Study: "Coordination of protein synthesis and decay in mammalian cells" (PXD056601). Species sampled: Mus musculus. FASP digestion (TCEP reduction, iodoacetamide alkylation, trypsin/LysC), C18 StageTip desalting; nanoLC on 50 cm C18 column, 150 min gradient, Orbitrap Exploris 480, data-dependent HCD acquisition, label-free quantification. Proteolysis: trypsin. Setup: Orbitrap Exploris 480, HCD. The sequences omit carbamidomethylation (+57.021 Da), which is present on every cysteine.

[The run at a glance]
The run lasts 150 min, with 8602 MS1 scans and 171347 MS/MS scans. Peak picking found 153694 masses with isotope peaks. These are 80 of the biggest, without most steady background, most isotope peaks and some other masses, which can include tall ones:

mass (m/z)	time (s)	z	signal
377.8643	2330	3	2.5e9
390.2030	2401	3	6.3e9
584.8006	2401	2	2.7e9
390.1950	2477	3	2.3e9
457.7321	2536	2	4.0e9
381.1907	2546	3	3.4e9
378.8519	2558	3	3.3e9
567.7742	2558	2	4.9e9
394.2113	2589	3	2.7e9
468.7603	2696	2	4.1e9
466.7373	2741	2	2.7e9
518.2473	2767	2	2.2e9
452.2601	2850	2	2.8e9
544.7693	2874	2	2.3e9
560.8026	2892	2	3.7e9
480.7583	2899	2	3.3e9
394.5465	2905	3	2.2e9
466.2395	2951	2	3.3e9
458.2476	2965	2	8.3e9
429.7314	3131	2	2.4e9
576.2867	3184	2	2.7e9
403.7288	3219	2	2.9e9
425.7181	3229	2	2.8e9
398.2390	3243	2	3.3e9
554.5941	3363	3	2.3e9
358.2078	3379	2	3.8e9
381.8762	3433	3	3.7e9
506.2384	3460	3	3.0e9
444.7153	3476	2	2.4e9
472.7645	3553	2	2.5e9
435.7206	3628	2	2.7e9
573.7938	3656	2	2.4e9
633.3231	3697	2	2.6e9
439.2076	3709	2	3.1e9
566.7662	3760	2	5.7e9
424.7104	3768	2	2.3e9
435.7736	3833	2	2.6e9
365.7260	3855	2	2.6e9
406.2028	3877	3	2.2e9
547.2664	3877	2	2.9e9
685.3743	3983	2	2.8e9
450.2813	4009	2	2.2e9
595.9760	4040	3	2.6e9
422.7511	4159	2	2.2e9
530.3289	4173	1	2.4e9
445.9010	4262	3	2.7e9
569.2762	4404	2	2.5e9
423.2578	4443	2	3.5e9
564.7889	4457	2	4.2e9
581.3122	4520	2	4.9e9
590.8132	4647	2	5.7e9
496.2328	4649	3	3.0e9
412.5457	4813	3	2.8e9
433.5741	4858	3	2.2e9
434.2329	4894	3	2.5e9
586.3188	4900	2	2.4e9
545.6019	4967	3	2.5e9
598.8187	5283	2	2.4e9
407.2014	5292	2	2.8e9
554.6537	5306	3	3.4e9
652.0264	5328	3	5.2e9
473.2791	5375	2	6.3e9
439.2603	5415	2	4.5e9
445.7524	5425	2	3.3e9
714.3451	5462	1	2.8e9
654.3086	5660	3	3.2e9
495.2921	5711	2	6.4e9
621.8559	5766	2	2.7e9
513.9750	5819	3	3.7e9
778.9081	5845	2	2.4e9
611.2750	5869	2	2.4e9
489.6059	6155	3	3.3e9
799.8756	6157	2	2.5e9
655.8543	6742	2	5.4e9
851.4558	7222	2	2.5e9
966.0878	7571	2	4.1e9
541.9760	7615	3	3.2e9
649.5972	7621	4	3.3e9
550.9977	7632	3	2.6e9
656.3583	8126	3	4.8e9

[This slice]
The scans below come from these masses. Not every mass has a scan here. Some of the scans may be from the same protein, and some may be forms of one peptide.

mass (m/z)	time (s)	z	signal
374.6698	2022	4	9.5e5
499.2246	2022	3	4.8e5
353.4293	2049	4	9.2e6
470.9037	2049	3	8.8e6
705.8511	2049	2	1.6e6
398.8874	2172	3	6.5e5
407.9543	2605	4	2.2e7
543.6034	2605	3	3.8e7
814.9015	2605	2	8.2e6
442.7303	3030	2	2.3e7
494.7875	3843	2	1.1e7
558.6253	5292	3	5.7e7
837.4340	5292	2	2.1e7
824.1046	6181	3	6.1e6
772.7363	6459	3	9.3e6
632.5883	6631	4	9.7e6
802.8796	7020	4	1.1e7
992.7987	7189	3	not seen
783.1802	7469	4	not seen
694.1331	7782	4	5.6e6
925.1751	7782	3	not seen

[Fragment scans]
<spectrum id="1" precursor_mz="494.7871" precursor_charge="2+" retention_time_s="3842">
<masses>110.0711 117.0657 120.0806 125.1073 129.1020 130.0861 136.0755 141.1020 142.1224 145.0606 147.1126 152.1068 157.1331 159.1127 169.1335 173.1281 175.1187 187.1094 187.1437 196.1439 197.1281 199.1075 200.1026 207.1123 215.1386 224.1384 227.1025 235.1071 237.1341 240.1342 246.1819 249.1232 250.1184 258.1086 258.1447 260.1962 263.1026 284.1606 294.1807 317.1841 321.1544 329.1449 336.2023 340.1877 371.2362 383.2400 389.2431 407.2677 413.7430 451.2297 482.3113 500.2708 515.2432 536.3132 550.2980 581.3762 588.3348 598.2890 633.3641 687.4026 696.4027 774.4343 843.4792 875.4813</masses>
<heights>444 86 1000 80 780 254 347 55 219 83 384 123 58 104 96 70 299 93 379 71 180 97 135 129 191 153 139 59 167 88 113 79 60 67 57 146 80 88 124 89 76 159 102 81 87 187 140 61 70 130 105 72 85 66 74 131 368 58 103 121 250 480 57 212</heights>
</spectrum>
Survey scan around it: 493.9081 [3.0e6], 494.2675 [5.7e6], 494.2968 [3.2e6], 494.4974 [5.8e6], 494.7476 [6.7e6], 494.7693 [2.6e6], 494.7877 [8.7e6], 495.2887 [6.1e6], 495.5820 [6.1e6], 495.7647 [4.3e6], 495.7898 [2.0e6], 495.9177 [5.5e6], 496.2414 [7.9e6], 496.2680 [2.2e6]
What each peak is:
- y1, 147.1126
- y2, 260.1962
- y3, 389.2431
- y5, 588.3348
- y6, 687.4026
- y7, 774.4343
- y8, 875.4813
- b2, 215.1386
- y1-H2O, 129.1020
- y1-NH3, 130.0861
- y4-NH3, 500.2708
- b2-H2O, 197.1281
- b3-H2O, 284.1606
- a2, 187.1437
- internal-SVA-H2O, 240.1342
- internal-SVA, 258.1447
- internal-AQE, 329.1449
Hits:
1) LTSVAQELK [99%]
From: Protein bicaudal D homolog 2 (Bicd2, Q921C5)

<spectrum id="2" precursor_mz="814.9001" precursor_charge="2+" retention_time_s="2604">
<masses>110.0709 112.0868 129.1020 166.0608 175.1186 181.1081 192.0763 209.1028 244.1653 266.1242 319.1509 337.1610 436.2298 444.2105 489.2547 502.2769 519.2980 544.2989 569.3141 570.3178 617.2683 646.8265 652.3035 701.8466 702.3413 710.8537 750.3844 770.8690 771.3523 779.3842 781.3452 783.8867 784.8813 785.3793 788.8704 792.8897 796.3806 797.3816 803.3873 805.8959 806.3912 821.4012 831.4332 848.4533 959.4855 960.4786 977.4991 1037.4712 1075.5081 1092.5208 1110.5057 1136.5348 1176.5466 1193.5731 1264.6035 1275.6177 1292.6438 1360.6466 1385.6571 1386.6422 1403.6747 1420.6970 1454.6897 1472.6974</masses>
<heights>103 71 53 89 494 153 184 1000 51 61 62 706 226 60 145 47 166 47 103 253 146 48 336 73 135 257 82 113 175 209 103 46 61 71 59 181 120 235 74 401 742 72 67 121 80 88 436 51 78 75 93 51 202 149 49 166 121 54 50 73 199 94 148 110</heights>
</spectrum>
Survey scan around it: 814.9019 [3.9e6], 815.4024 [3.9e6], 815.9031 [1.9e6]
What each peak is:
- y1, 175.1186
- y4, 519.2980
- y7, 848.4533
- y8, 977.4991
- y8 2+, 489.2547
- y9, 1092.5208
- y10, 1193.5731
- y11, 1292.6438
- y11 2+, 646.8265
- y12, 1420.6970
- y12 2+, 710.8537
- y13 2+, 779.3842
- b2, 209.1028
- b3, 337.1610
- b4, 436.2298
- b6, 652.3035
- b7, 781.3452
- b10, 1110.5057
- b13, 1454.6897
- y4-NH3, 502.2769
- y7-NH3, 831.4332
- y8-H2O, 959.4855
- y8-NH3, 960.4786
- y9-NH3, 1075.5081
- y10-NH3, 1176.5466
- y11-NH3, 1275.6177
- y12-NH3, 1403.6747
- y12-H2O 2+, 701.8466
- y12-NH3 2+, 702.3413
- y13-NH3 2+, 770.8690
- b3-H2O, 319.1509
- a2, 181.1081
- prec-H2O 2+, 805.8959
- prec-NH3 2+, 806.3912
- internal-HQ, 266.1242
- internal-QVTD, 444.2105
- Imm-H, 110.0709
- Imm-R-NH3, 112.0868
Hits:
1) AHQVTDESLESTRR [99%]
From: Synaptosomal-associated protein 23 (Snap23, O09044)

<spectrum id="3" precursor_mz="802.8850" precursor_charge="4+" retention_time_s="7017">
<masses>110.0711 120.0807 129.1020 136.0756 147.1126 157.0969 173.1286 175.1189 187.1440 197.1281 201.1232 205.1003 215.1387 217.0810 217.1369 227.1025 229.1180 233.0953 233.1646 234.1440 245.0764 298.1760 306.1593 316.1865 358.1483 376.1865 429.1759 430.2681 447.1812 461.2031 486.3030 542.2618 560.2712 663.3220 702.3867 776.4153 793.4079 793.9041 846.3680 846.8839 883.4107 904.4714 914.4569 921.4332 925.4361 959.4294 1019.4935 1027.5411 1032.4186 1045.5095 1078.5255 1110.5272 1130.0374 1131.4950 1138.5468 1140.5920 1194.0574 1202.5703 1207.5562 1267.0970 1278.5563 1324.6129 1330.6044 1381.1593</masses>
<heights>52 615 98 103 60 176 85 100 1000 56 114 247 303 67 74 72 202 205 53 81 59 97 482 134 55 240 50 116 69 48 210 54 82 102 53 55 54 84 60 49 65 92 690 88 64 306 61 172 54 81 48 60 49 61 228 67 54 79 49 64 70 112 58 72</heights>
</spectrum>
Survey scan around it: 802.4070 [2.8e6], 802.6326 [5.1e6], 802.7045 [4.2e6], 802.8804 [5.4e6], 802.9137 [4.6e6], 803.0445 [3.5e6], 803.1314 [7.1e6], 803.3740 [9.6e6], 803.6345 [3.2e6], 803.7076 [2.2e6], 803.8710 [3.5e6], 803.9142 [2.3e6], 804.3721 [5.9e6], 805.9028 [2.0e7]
What each peak is:
- y1, 175.1189
- y2, 306.1593
- y5, 663.3220
- y6, 776.4153
- y7, 904.4714
- y8, 1019.4935
- y10, 1207.5562
- y17 2+, 1045.5095
- y19 2+, 1138.5468
- y20 2+, 1202.5703
- y21 2+, 1267.0970
- y22 2+, 1324.6129
- y22 3+, 883.4107
- y23 2+, 1381.1593
- b2, 215.1387
- b3, 316.1865
- y19-NH3 2+, 1130.0374
- y20-NH3 2+, 1194.0574
- b2-H2O, 197.1281
- b3-H2O, 298.1760
- a2, 187.1440
- internal-TMLD, 461.2031
Hits:
1) TITMLDEQGEQLNRIEEGMDQINKDMR via the M+1 peak [99%]
From: Synaptosomal-associated protein 23 (Snap23, O09044)

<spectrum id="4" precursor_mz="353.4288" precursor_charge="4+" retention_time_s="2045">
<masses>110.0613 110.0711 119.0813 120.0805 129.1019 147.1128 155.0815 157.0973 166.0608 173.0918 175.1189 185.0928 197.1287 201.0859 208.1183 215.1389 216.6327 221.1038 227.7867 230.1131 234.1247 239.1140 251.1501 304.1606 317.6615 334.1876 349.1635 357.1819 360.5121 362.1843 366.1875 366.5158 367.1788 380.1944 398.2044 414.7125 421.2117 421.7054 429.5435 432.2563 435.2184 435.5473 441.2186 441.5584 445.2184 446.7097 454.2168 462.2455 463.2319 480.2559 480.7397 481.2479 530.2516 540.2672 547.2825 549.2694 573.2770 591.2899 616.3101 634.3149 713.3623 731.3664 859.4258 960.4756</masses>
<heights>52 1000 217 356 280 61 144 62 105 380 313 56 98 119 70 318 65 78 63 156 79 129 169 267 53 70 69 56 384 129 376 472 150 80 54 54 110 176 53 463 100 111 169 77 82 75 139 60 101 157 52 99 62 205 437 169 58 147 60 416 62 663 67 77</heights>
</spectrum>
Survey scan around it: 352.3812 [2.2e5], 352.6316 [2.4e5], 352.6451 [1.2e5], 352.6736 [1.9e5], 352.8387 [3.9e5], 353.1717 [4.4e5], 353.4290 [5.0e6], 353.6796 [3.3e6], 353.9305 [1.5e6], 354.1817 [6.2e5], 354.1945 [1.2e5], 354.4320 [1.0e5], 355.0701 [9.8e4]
What each peak is:
- y1, 175.1189
- y2, 304.1606
- y3, 432.2563
- y3 2+, 216.6327
- y4, 547.2825
- y5, 634.3149
- y5 2+, 317.6615
- y6, 731.3664
- y6 2+, 366.1875
- y7, 859.4258
- y8, 960.4756
- y8 2+, 480.7397
- y9 2+, 549.2694
- y9 3+, 366.5158
- b2, 201.0859
- y3-NH3 2+, 208.1183
- y4-NH3, 530.2516
- y5-H2O, 616.3101
- y6-H2O, 713.3623
- y6-H2O 2+, 357.1819
- y7-H2O 2+, 421.2117
- y7-NH3 2+, 421.7054
- y9-H2O 2+, 540.2672
- b7-H2O 2+, 380.1944
- a2, 173.0918
- internal-PS-CO, 157.0973
- internal-PS, 185.0928
- internal-HT-H2O, 221.1038
- internal-TQ, 230.1131
- internal-HT, 239.1140
- internal-IH, 251.1501
- internal-IHTQ, 480.2559
- Imm-H, 110.0711
Hits:
1) AEIHTQPSDKER [99%]
From: Uncharacterized protein (Q8BR82)

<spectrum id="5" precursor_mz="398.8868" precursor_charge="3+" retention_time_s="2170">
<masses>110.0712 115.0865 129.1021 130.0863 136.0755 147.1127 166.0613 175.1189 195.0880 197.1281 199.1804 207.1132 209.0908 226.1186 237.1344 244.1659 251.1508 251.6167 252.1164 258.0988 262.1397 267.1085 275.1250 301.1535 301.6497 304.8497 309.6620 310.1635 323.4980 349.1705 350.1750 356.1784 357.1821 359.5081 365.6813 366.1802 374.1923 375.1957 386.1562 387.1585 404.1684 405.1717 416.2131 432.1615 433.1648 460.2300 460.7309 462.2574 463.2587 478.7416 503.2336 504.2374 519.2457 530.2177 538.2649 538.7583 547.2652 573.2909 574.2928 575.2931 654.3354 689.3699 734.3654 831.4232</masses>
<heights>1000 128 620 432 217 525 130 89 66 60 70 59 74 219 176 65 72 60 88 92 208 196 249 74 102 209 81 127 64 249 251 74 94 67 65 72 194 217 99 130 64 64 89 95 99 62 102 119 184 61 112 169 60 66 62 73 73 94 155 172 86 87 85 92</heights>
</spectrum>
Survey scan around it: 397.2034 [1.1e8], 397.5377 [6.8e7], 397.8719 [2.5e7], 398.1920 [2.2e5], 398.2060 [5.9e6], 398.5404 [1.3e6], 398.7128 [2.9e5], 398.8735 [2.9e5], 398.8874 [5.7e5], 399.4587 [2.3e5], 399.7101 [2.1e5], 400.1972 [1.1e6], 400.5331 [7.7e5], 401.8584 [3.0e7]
What each peak is:
- y1, 147.1127
- y2, 262.1397
- y5, 519.2457
- y7, 734.3654
- y8, 831.4232
- y8 2+, 416.2131
- y9 3+, 323.4980
- y1-H2O, 129.1021
- y1-NH3, 130.0863
- a2, 199.1804
- Imm-H, 110.0712
Hits:
1) LLHPSKEGADK [99%]
From: Transcription factor 20 (Tcf20, Q9EPQ8)

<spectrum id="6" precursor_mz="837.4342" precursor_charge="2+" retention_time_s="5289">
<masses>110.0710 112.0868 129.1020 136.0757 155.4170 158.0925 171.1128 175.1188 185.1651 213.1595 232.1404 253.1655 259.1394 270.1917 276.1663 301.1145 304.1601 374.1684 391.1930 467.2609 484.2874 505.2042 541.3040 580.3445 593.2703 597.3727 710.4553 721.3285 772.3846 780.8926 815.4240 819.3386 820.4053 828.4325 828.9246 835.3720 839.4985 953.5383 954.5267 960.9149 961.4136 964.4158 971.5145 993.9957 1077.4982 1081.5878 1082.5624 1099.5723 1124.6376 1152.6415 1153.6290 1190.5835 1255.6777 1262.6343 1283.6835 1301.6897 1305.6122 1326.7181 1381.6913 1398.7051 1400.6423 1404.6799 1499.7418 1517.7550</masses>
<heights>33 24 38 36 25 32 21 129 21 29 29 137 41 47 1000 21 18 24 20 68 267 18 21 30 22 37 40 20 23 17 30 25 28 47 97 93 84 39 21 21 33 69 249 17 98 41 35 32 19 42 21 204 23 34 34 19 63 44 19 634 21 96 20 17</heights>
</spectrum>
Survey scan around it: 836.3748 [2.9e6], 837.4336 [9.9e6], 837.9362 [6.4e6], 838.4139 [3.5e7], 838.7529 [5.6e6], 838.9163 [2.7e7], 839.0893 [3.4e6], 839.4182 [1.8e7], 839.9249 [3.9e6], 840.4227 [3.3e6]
What each peak is:
- y1, 175.1188
- y2, 276.1663
- y3, 391.1930
- y5, 593.2703
- y6, 721.3285
- y7, 835.3720
- y8, 964.4158
- y9, 1077.4982
- y10, 1190.5835
- y11, 1305.6122
- y12, 1404.6799
- y13 2+, 780.8926
- b2, 270.1917
- b4, 484.2874
- b5, 597.3727
- b6, 710.4553
- b7, 839.4985
- b8, 953.5383
- b9 2+, 541.3040
- b10, 1152.6415
- b11, 1283.6835
- b12, 1398.7051
- b13, 1499.7418
- y1-NH3, 158.0925
- y2-NH3, 259.1394
- y3-NH3, 374.1684
- y4-NH3, 505.2042
- y13-NH3 2+, 772.3846
- b2-NH3, 253.1655
- b4-NH3, 467.2609
- b5-NH3, 580.3445
- a10, 1124.6376
- a11, 1255.6777
- prec-H2O 2+, 828.4325
- prec-NH3 2+, 828.9246
- Imm-R-NH3, 112.0868
Hits:
1) IRVDILENQAMDTR [99%]
From: Glutathione S-transferase Mu 2 (Gstm2, P15626)

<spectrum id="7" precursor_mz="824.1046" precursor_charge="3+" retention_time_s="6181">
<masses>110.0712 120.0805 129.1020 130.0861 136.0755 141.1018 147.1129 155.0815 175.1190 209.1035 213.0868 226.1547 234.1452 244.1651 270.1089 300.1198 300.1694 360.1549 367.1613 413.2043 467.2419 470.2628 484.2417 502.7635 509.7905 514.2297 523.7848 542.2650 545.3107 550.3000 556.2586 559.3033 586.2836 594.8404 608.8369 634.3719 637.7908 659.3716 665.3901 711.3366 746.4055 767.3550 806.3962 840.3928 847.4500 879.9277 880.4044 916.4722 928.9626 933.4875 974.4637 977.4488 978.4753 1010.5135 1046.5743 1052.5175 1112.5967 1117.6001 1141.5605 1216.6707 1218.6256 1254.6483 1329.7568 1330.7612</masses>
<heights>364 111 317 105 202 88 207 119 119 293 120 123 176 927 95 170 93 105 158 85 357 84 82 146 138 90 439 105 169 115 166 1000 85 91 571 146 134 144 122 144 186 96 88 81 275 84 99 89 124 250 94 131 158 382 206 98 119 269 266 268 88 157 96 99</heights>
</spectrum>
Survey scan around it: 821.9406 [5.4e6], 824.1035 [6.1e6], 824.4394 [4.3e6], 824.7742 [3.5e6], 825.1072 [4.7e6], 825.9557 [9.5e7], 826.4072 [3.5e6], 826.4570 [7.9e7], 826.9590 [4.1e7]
What each peak is:
- y1, 147.1129
- y2, 244.1651
- y7, 659.3716
- y8, 746.4055
- y9, 847.4500
- y10, 1010.5135
- y11, 1141.5605
- y12, 1254.6483
- b2, 209.1035
- b6, 634.3719
- b9, 933.4875
- b9 2+, 467.2419
- b10, 1046.5743
- b10 2+, 523.7848
- b11, 1117.6001
- b11 2+, 559.3033
- b12, 1216.6707
- b12 2+, 608.8369
- b13, 1329.7568
- b13 2+, 665.3901
- y1-H2O, 129.1020
- y1-NH3, 130.0861
- y2-H2O, 226.1547
- b11-H2O 2+, 550.3000
- internal-PSD, 300.1198
- internal-LPSD, 413.2043
- internal-PSDIA, 484.2417
- Imm-H, 110.0712
- Imm-Y, 136.0755
- b13 isotope, 1330.7612
Hits:
1) AHSKPLPSDIAVIMYTSGSTGIPK [99%]
From: Fatty acid CoA ligase Acsl3 (Acsl3, Q9CZW4)

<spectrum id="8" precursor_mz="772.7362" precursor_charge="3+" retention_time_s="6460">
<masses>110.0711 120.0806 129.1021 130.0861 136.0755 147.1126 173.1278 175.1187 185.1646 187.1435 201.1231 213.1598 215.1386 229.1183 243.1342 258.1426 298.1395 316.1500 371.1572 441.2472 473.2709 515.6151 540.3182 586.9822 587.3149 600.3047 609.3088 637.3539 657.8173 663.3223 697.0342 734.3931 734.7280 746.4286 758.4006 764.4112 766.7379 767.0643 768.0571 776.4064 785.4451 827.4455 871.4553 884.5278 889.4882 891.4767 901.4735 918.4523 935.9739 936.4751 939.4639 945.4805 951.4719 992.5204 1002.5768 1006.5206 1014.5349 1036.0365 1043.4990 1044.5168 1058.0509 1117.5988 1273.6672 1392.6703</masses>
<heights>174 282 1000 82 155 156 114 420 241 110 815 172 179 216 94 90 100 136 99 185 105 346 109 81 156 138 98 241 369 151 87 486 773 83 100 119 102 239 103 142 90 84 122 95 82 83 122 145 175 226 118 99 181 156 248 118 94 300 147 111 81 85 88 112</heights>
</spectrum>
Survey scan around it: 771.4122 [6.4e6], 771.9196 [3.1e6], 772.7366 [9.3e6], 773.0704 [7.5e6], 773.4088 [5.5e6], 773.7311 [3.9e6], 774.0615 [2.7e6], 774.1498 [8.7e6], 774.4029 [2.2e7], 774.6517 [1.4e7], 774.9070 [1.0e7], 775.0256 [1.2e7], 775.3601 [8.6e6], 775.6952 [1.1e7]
What each peak is:
- y1, 175.1187
- y5, 663.3223
- y6, 776.4064
- y7, 889.4882
- y8, 1002.5768
- y9, 1117.5988
- y10 2+, 637.3539
- y18 3+, 734.3931
- b2, 229.1183
- b3, 316.1500
- b9, 1043.4990
- b10 2+, 600.3047
- b11 2+, 657.8173
- b14 2+, 827.4455
- b15 2+, 891.4767
- y6-H2O, 758.4006
- y12-NH3 2+, 764.4112
- y14-NH3 2+, 871.4553
- y15-NH3 2+, 935.9739
- y16-NH3 2+, 992.5204
- y17-NH3 2+, 1036.0365
- b3-H2O, 298.1395
- a2, 201.1231
- prec-H2O 3+, 766.7379
- prec-NH3 3+, 767.0643
- y18 3+ isotope, 734.7280
- y15-NH3 2+ isotope, 936.4751
Hits:
1) DLSLEVDRDRDLLIQQTMR [99%]
From: E3 ubiquitin-protein ligase UBR5 (Ubr5, Q80TP3)

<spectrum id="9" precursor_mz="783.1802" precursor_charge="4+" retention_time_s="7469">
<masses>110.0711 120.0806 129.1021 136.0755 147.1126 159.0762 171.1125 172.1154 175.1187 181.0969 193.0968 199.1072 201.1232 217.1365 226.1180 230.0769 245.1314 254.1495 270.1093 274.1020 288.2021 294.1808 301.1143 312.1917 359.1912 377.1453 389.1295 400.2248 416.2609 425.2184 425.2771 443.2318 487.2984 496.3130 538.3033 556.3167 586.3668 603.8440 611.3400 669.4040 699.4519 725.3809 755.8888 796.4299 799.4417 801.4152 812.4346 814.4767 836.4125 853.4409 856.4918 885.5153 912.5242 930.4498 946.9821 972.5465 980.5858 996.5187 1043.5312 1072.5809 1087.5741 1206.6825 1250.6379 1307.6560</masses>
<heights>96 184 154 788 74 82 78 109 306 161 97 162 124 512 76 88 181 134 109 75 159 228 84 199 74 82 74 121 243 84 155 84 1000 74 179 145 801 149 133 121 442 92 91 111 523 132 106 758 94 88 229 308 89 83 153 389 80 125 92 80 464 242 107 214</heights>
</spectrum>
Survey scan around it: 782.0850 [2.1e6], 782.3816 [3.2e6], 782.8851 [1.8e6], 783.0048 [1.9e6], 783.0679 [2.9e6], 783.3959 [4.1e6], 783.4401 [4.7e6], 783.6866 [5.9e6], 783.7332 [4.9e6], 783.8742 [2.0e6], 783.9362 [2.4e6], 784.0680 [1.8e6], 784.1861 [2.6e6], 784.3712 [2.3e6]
What each peak is:
- y1, 175.1187
- y8, 799.4417
- y8 2+, 400.2248
- y9, 912.5242
- b2, 201.1232
- b14 2+, 755.8888
- b15 2+, 812.4346
- b18 2+, 946.9821
- b19 2+, 996.5187
- y6-H2O, 556.3167
- Imm-H, 110.0711
Hits:
1) LSETETGKHVSILDLPGDVLIIPQATLGGR [90%]
From: D-aminoacyl-tRNA deacylase 2 (Dtd2, Q8BHA3)
Looks chimeric with: MLPTIIADNAGYDSADLVAQLR (3+), giving b2 245.1314, y2 288.2021, y3 416.2609, b4 443.2318, y4 487.2984, y5 586.3668, b6 669.4040, y6 699.4519, y7 814.4767, y8 885.5153, y9 972.5465, y10 1087.5741, y11 1250.6379, y12 1307.6560

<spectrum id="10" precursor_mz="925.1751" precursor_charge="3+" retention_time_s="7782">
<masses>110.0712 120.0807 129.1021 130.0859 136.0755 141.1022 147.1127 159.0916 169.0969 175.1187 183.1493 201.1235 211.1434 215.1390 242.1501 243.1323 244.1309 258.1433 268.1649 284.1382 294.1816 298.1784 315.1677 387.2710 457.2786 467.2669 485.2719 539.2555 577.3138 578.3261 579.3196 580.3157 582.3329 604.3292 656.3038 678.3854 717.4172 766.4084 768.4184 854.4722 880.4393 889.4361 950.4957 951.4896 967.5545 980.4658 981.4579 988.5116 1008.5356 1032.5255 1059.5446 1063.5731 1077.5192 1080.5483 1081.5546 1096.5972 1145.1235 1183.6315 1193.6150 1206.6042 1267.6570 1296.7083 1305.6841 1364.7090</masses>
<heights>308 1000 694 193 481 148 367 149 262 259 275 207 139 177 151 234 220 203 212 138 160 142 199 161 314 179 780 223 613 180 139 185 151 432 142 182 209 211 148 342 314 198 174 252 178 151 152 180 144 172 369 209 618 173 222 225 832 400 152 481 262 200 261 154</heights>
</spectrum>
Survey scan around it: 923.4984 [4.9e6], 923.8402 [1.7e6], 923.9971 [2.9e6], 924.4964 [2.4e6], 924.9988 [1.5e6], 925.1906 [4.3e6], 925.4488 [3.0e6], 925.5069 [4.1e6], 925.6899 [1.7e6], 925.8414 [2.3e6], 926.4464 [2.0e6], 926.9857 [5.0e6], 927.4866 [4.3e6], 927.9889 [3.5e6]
What each peak is:
- y1, 147.1127
- y5, 604.3292
- y6, 717.4172
- y7, 854.4722
- y8, 967.5545
- y9, 1096.5972
- y10, 1183.6315
- y11, 1296.7083
- y21 2+, 1145.1235
- b2, 244.1309
- b5, 485.2719
- b6, 582.3329
- b8, 766.4084
- b10, 950.4957
- b11, 1063.5731
- b14, 1364.7090
- b23 2+, 1193.6150
- y1-H2O, 129.1021
- y1-NH3, 130.0859
- y2-NH3, 258.1433
- b5-H2O, 467.2669
- b25-NH3 2+, 1305.6841
- a5, 457.2786
- internal-GLA, 242.1501
- internal-PSL, 298.1784
- Imm-H, 110.0712
Hits:
1) KDGLAPPSPSLVSDLLSELHISEIQK [90%]
From: Protein bicaudal D homolog 2 (Bicd2, Q921C5)
Looks chimeric with: KIGYNPDTVAFVPISGWNGDNMLEPSANMPWFK (4+), giving y2 294.1816, y4 577.3138, b8 889.4361, y8 980.4658, b9 988.5116, b10 1059.5446, y9 1077.5192

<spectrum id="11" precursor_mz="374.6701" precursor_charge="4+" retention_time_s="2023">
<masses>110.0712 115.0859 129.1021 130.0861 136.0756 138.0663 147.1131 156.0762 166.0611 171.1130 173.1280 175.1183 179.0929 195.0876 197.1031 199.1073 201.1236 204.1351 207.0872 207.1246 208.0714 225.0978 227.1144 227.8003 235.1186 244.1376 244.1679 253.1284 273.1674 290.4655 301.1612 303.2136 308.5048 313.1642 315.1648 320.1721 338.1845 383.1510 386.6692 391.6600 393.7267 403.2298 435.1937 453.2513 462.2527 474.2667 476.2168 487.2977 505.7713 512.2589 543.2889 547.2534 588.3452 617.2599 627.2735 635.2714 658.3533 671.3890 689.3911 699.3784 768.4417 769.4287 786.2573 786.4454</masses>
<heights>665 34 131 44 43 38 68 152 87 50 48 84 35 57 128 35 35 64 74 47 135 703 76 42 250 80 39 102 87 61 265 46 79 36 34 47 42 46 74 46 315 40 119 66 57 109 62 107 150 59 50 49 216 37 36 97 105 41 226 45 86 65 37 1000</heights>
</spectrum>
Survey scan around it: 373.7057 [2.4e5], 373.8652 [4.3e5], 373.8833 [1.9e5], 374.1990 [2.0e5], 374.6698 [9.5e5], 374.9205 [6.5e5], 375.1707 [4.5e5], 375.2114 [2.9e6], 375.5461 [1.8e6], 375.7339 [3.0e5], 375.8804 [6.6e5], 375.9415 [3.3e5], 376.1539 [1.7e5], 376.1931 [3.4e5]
What each peak is:
- y1, 156.0762
- y2, 253.1284
- y5, 635.2714
- y6 2+, 386.6692
- y7 2+, 435.1937
- y7 3+, 290.4655
- b2, 244.1376
- b3, 301.1612
- b6, 512.2589
- y1-H2O, 138.0663
- y2-H2O, 235.1186
- b2-NH3, 227.1144
- a3, 273.1674
- internal-HMN, 383.1510
- internal-PHHMN, 617.2599
- Imm-H, 110.0712
Hits:
1) SRGPGGDPHHMNPH [99%]
From: Transcription factor 20 (Tcf20, Q9EPQ8)

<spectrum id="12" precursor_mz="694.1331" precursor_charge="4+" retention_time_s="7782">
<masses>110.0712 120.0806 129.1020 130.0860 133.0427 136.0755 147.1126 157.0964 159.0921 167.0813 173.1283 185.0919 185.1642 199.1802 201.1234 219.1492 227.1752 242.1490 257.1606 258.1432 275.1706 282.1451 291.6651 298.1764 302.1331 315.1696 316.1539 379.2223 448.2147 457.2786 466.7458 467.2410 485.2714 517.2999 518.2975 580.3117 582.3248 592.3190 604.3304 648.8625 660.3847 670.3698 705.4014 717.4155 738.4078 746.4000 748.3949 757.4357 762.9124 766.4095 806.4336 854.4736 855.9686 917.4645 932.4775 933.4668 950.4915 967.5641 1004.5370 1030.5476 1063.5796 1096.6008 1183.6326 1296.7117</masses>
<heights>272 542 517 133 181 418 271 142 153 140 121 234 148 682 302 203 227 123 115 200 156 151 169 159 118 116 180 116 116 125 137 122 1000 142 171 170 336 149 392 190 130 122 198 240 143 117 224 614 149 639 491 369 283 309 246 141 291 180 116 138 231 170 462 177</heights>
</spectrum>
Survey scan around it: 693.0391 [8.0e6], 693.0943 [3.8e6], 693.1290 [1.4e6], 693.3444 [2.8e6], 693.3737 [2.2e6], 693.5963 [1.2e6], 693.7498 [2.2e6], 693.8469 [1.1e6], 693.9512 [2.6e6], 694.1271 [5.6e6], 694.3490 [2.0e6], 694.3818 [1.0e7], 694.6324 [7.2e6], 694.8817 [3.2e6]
Same neutral mass as scan 10, in a different charge state and at about the same time. The peaks in common include scan 10's y1, y5, y6, y7, y8, y9, y10 and y11.
What each peak is:
- y1, 147.1126
- y2, 275.1706
- y4, 517.2999
- y5, 604.3304
- y6, 717.4155
- y7, 854.4736
- y8, 967.5641
- y9, 1096.6008
- y10, 1183.6326
- y10 2+, 592.3190
- y11, 1296.7117
- y11 2+, 648.8625
- y12 2+, 705.4014
- y13 2+, 762.9124
- y14 2+, 806.4336
- y15 2+, 855.9686
- b5, 485.2714
- b6, 582.3248
- b6 2+, 291.6651
- b8, 766.4095
- b10, 950.4915
- b11, 1063.5796
- y1-H2O, 129.1020
- y1-NH3, 130.0860
- y2-H2O, 257.1606
- y2-NH3, 258.1432
- b8-H2O, 748.3949
- b10-H2O, 932.4775
- b10-NH3, 933.4668
- b10-H2O 2+, 466.7458
- b10-NH3 2+, 467.2410
- a5, 457.2786
- internal-PS-CO, 157.0964
- internal-PS-H2O, 167.0813
- internal-SL-CO, 173.1283
- internal-PS, 185.0919
- internal-LL-CO, 199.1802
- internal-SL, 201.1234
- internal-LL, 227.1752
- internal-IQ, 242.1490
- internal-PPS, 282.1451
- internal-PSL, 298.1764
- internal-VSD, 302.1331
- Imm-H, 110.0712
Hits:
1) KDGLAPPSPSLVSDLLSELHISEIQK [90%]
From: Protein bicaudal D homolog 2 (Bicd2, Q921C5)

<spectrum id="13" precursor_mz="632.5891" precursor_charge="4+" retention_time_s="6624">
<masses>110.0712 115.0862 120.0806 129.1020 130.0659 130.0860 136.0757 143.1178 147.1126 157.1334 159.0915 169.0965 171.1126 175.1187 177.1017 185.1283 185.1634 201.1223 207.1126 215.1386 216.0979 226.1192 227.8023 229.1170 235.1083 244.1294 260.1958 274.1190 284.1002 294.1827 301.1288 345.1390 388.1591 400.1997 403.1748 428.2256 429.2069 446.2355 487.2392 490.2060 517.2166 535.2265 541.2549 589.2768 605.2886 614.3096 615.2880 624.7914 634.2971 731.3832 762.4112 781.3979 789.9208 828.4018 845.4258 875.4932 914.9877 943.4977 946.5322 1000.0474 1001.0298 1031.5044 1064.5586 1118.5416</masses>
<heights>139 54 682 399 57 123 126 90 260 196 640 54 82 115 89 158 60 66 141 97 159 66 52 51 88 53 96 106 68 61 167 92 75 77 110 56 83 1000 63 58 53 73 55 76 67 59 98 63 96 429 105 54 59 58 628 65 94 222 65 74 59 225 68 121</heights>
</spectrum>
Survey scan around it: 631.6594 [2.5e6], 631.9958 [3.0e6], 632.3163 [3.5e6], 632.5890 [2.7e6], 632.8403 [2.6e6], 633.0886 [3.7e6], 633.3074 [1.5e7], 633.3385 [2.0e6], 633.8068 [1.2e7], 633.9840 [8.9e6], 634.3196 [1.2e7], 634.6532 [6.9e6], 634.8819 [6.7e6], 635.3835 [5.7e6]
What each peak is:
- y1, 147.1126
- y2, 260.1958
- y6, 762.4112
- y7, 875.4932
- y8, 946.5322
- y13 2+, 781.3979
- y16 2+, 914.9877
- y17 2+, 943.4977
- y18 2+, 1000.0474
- y19 2+, 1064.5586
- b2, 185.1283
- y1-H2O, 129.1020
- y1-NH3, 130.0860
- a2, 157.1334
Hits:
1) IASQELGPAVDKDKEALMEEILK [99%]
From: Protein bicaudal D homolog 2 (Bicd2, Q921C5)
Looks chimeric with: FSWNVWPSSR (2+), giving y1 175.1187, b2 235.1083, y4 446.2355, b4 535.2265, b5 634.2971, y6 731.3832, y7 845.4258, y8 1031.5044, y9 1118.5416

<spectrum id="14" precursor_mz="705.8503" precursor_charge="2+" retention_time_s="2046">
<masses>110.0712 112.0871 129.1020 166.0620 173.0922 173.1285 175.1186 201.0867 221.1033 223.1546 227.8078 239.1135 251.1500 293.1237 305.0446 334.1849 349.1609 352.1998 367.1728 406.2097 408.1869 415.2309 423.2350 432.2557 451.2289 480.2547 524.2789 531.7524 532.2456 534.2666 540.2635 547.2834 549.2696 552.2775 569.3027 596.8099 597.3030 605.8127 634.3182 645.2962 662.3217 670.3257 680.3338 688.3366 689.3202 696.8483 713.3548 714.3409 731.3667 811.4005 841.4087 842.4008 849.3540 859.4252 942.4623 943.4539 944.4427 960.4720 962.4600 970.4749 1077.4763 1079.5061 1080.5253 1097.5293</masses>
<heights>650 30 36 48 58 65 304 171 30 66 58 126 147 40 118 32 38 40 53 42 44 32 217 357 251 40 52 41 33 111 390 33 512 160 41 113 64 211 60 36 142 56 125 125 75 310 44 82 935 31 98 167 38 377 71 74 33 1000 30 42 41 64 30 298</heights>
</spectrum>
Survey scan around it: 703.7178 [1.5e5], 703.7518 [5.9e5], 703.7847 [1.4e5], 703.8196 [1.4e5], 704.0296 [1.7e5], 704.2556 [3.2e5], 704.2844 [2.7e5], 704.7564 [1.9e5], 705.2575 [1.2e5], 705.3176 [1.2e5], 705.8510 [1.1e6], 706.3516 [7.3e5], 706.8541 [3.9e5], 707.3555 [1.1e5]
Same neutral mass as scan 4, at another charge and at about the same time. Shared peaks include that scan's y1, y3, y4, y5, y6, y7, y8 and y9 2+.
What each peak is:
- y1, 175.1186
- y3, 432.2557
- y4, 547.2834
- y5, 634.3182
- y6, 731.3667
- y7, 859.4252
- y8, 960.4720
- y9, 1097.5293
- y9 2+, 549.2696
- y10 2+, 605.8127
- y11 2+, 670.3257
- b2, 201.0867
- b4, 451.2289
- b5, 552.2775
- b6, 680.3338
- y3-NH3, 415.2309
- y6-H2O, 713.3548
- y6-NH3, 714.3409
- y7-H2O, 841.4087
- y7-NH3, 842.4008
- y8-H2O, 942.4623
- y8-NH3, 943.4539
- y9-H2O 2+, 540.2635
- y10-H2O 2+, 596.8099
- y10-NH3 2+, 597.3030
- b5-H2O, 534.2666
- b6-H2O, 662.3217
- a2, 173.0922
- a4, 423.2350
- a5, 524.2789
- prec-H2O 2+, 696.8483
- internal-HT-H2O, 221.1033
- internal-IH-CO, 223.1546
- internal-HT, 239.1135
- internal-IH, 251.1500
- internal-IHT-H2O, 334.1849
- internal-HTQ-H2O, 349.1609
- internal-IHT, 352.1998
- internal-HTQ, 367.1728
- internal-IHTQ, 480.2547
- Imm-H, 110.0712
- Imm-R-NH3, 112.0871
Hits:
1) AEIHTQPSDKER [99%]
From: Uncharacterized protein (Q8BR82)

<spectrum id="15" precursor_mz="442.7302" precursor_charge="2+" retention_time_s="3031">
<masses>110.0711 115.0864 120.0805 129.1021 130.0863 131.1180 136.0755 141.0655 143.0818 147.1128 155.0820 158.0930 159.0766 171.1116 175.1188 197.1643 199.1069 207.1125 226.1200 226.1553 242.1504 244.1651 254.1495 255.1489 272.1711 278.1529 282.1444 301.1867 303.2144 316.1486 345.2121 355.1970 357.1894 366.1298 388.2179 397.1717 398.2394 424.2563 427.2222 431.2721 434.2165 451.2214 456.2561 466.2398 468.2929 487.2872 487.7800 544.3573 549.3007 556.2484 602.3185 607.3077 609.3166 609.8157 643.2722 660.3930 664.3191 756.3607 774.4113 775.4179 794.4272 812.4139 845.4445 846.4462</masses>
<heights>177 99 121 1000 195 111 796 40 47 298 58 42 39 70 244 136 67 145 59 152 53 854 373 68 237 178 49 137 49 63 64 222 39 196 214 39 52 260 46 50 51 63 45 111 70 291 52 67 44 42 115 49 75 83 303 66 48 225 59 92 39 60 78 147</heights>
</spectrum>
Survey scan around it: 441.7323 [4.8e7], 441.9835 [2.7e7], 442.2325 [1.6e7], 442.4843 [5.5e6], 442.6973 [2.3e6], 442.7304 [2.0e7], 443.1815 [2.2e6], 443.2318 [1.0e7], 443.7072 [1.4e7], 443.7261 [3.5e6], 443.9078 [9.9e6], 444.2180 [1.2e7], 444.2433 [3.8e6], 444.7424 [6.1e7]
What each peak is:
- y1, 147.1128
- y2, 278.1529
- y4, 556.2484
- y5, 643.2722
- y6, 756.3607
- b5, 607.3077
- y1-H2O, 129.1021
- y1-NH3, 130.0863
- b4-NH3, 427.2222
- prec-NH3 2+, 434.2165
- internal-ISD, 316.1486
- internal-SDY, 366.1298
- Imm-Y, 136.0755
Hits:
1) KISDYMK [99%]
From: Glutathione S-transferase Mu 2 (Gstm2, P15626) (or a close relative)
Looks chimeric with: LQAAYAGDKADDIQKR (4+), giving y1 175.1188, b2 242.1504, y2 303.2144, y3 431.2721, y4 544.3573, y6 774.4113, y7 845.4445

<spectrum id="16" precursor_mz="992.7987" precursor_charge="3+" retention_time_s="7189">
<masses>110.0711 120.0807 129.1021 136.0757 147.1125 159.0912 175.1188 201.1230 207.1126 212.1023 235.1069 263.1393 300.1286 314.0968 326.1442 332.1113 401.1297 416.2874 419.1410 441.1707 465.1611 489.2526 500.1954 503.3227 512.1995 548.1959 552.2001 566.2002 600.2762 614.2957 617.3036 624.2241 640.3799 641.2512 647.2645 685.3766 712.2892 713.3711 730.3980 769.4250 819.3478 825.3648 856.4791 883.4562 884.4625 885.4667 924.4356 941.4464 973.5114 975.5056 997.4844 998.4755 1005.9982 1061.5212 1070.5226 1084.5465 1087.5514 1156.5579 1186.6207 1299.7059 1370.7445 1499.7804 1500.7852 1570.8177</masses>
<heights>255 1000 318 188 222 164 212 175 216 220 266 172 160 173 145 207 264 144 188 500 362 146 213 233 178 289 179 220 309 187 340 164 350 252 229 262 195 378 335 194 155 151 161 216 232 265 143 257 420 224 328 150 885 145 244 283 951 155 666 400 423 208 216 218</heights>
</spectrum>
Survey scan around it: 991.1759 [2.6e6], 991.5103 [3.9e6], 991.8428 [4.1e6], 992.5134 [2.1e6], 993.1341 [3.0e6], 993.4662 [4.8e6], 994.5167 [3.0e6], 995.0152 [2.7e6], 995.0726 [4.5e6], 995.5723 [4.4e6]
What each peak is:
- y1, 147.1125
- y4, 416.2874
- y5, 503.3227
- y6, 640.3799
- y7, 769.4250
- y9, 973.5114
- y10, 1087.5514
- y11, 1186.6207
- y12, 1299.7059
- y13, 1370.7445
- y14, 1499.7804
- y15, 1570.8177
- y19 2+, 1005.9982
- y20 2+, 1070.5226
- y22 2+, 1156.5579
- b2, 235.1069
- b4, 465.1611
- b5, 566.2002
- y1-H2O, 129.1021
- y19-NH3 2+, 997.4844
- y20-H2O 2+, 1061.5212
- b5-H2O, 548.1959
- b6-H2O, 647.2645
- b8-H2O, 819.3478
- a2, 207.1126
- internal-TV, 201.1230
- internal-PN, 212.1023
- internal-DDT-H2O, 314.0968
- internal-PNN, 326.1442
- internal-DDT, 332.1113
- internal-SDDT, 419.1410
- internal-PNND, 441.1707
- internal-PNNDAE, 641.2512
- Imm-H, 110.0711
- Imm-F, 120.0807
- y14 isotope, 1500.7852
Hits:
1) FSDDTVTAEPNNDAEALVNGFEHSGLVK [99%]
From: Protein bicaudal D homolog 2 (Bicd2, Q921C5)

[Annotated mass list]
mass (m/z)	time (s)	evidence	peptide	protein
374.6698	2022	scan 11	SRGPGGDPHHMNPH	Tcf20
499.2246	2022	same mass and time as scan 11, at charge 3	SRGPGGDPHHMNPH	Tcf20
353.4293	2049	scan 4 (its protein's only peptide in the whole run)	AEIHTQPSDKER	Uncharacterized protein (Q8BR82) (rests on one peptide)
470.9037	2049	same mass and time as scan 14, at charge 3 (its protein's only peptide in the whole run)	AEIHTQPSDKER	Uncharacterized protein (Q8BR82) (rests on one peptide)
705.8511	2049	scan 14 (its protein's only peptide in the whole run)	AEIHTQPSDKER	Uncharacterized protein (Q8BR82) (rests on one peptide)
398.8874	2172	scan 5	LLHPSKEGADK	Tcf20
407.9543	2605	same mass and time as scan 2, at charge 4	AHQVTDESLESTRR	Snap23
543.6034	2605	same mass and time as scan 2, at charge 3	AHQVTDESLESTRR	Snap23
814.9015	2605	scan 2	AHQVTDESLESTRR	Snap23
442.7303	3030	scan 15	KISDYMK	Gstm2 (or a close relative)
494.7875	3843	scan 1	LTSVAQELK	Bicd2
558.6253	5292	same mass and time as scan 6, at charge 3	IRVDILENQAMDTR	Gstm2
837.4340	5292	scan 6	IRVDILENQAMDTR	Gstm2
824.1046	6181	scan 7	AHSKPLPSDIAVIMYTSGSTGIPK	Acsl3
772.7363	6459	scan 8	DLSLEVDRDRDLLIQQTMR	Ubr5
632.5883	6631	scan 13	IASQELGPAVDKDKEALMEEILK	Bicd2
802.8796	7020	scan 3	TITMLDEQGEQLNRIEEGMDQINKDMR via the M+1 peak	Snap23
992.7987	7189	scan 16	FSDDTVTAEPNNDAEALVNGFEHSGLVK	Bicd2
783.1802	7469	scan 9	LSETETGKHVSILDLPGDVLIIPQATLGGR	Dtd2
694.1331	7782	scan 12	KDGLAPPSPSLVSDLLSELHISEIQK	Bicd2
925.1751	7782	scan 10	KDGLAPPSPSLVSDLLSELHISEIQK	Bicd2

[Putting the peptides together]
- Scans 1, 10, 12, 13 and 16: 4 peptides of Protein bicaudal D homolog 2 (Bicd2, Q921C5). These scans cover residues 142-150, 285-312, 324-349 and 652-674 of its 820 residues.
- Scans 2 and 3: 2 peptides of Synaptosomal-associated protein 23 (Snap23, O09044). These scans cover residues 13-26 and 41-67 of its 210 residues.
- Scans 5 and 11: 2 peptides of Transcription factor 20 (Tcf20, Q9EPQ8). These scans cover residues 1051-1064 and 1312-1322 of its 1987 residues.
- Scans 6 and 15: 2 peptides of Glutathione S-transferase Mu 2 (Gstm2, P15626). These scans cover residues 95-108 and 193-199 of its 218 residues. 1 of the peptides could also come from a close relative.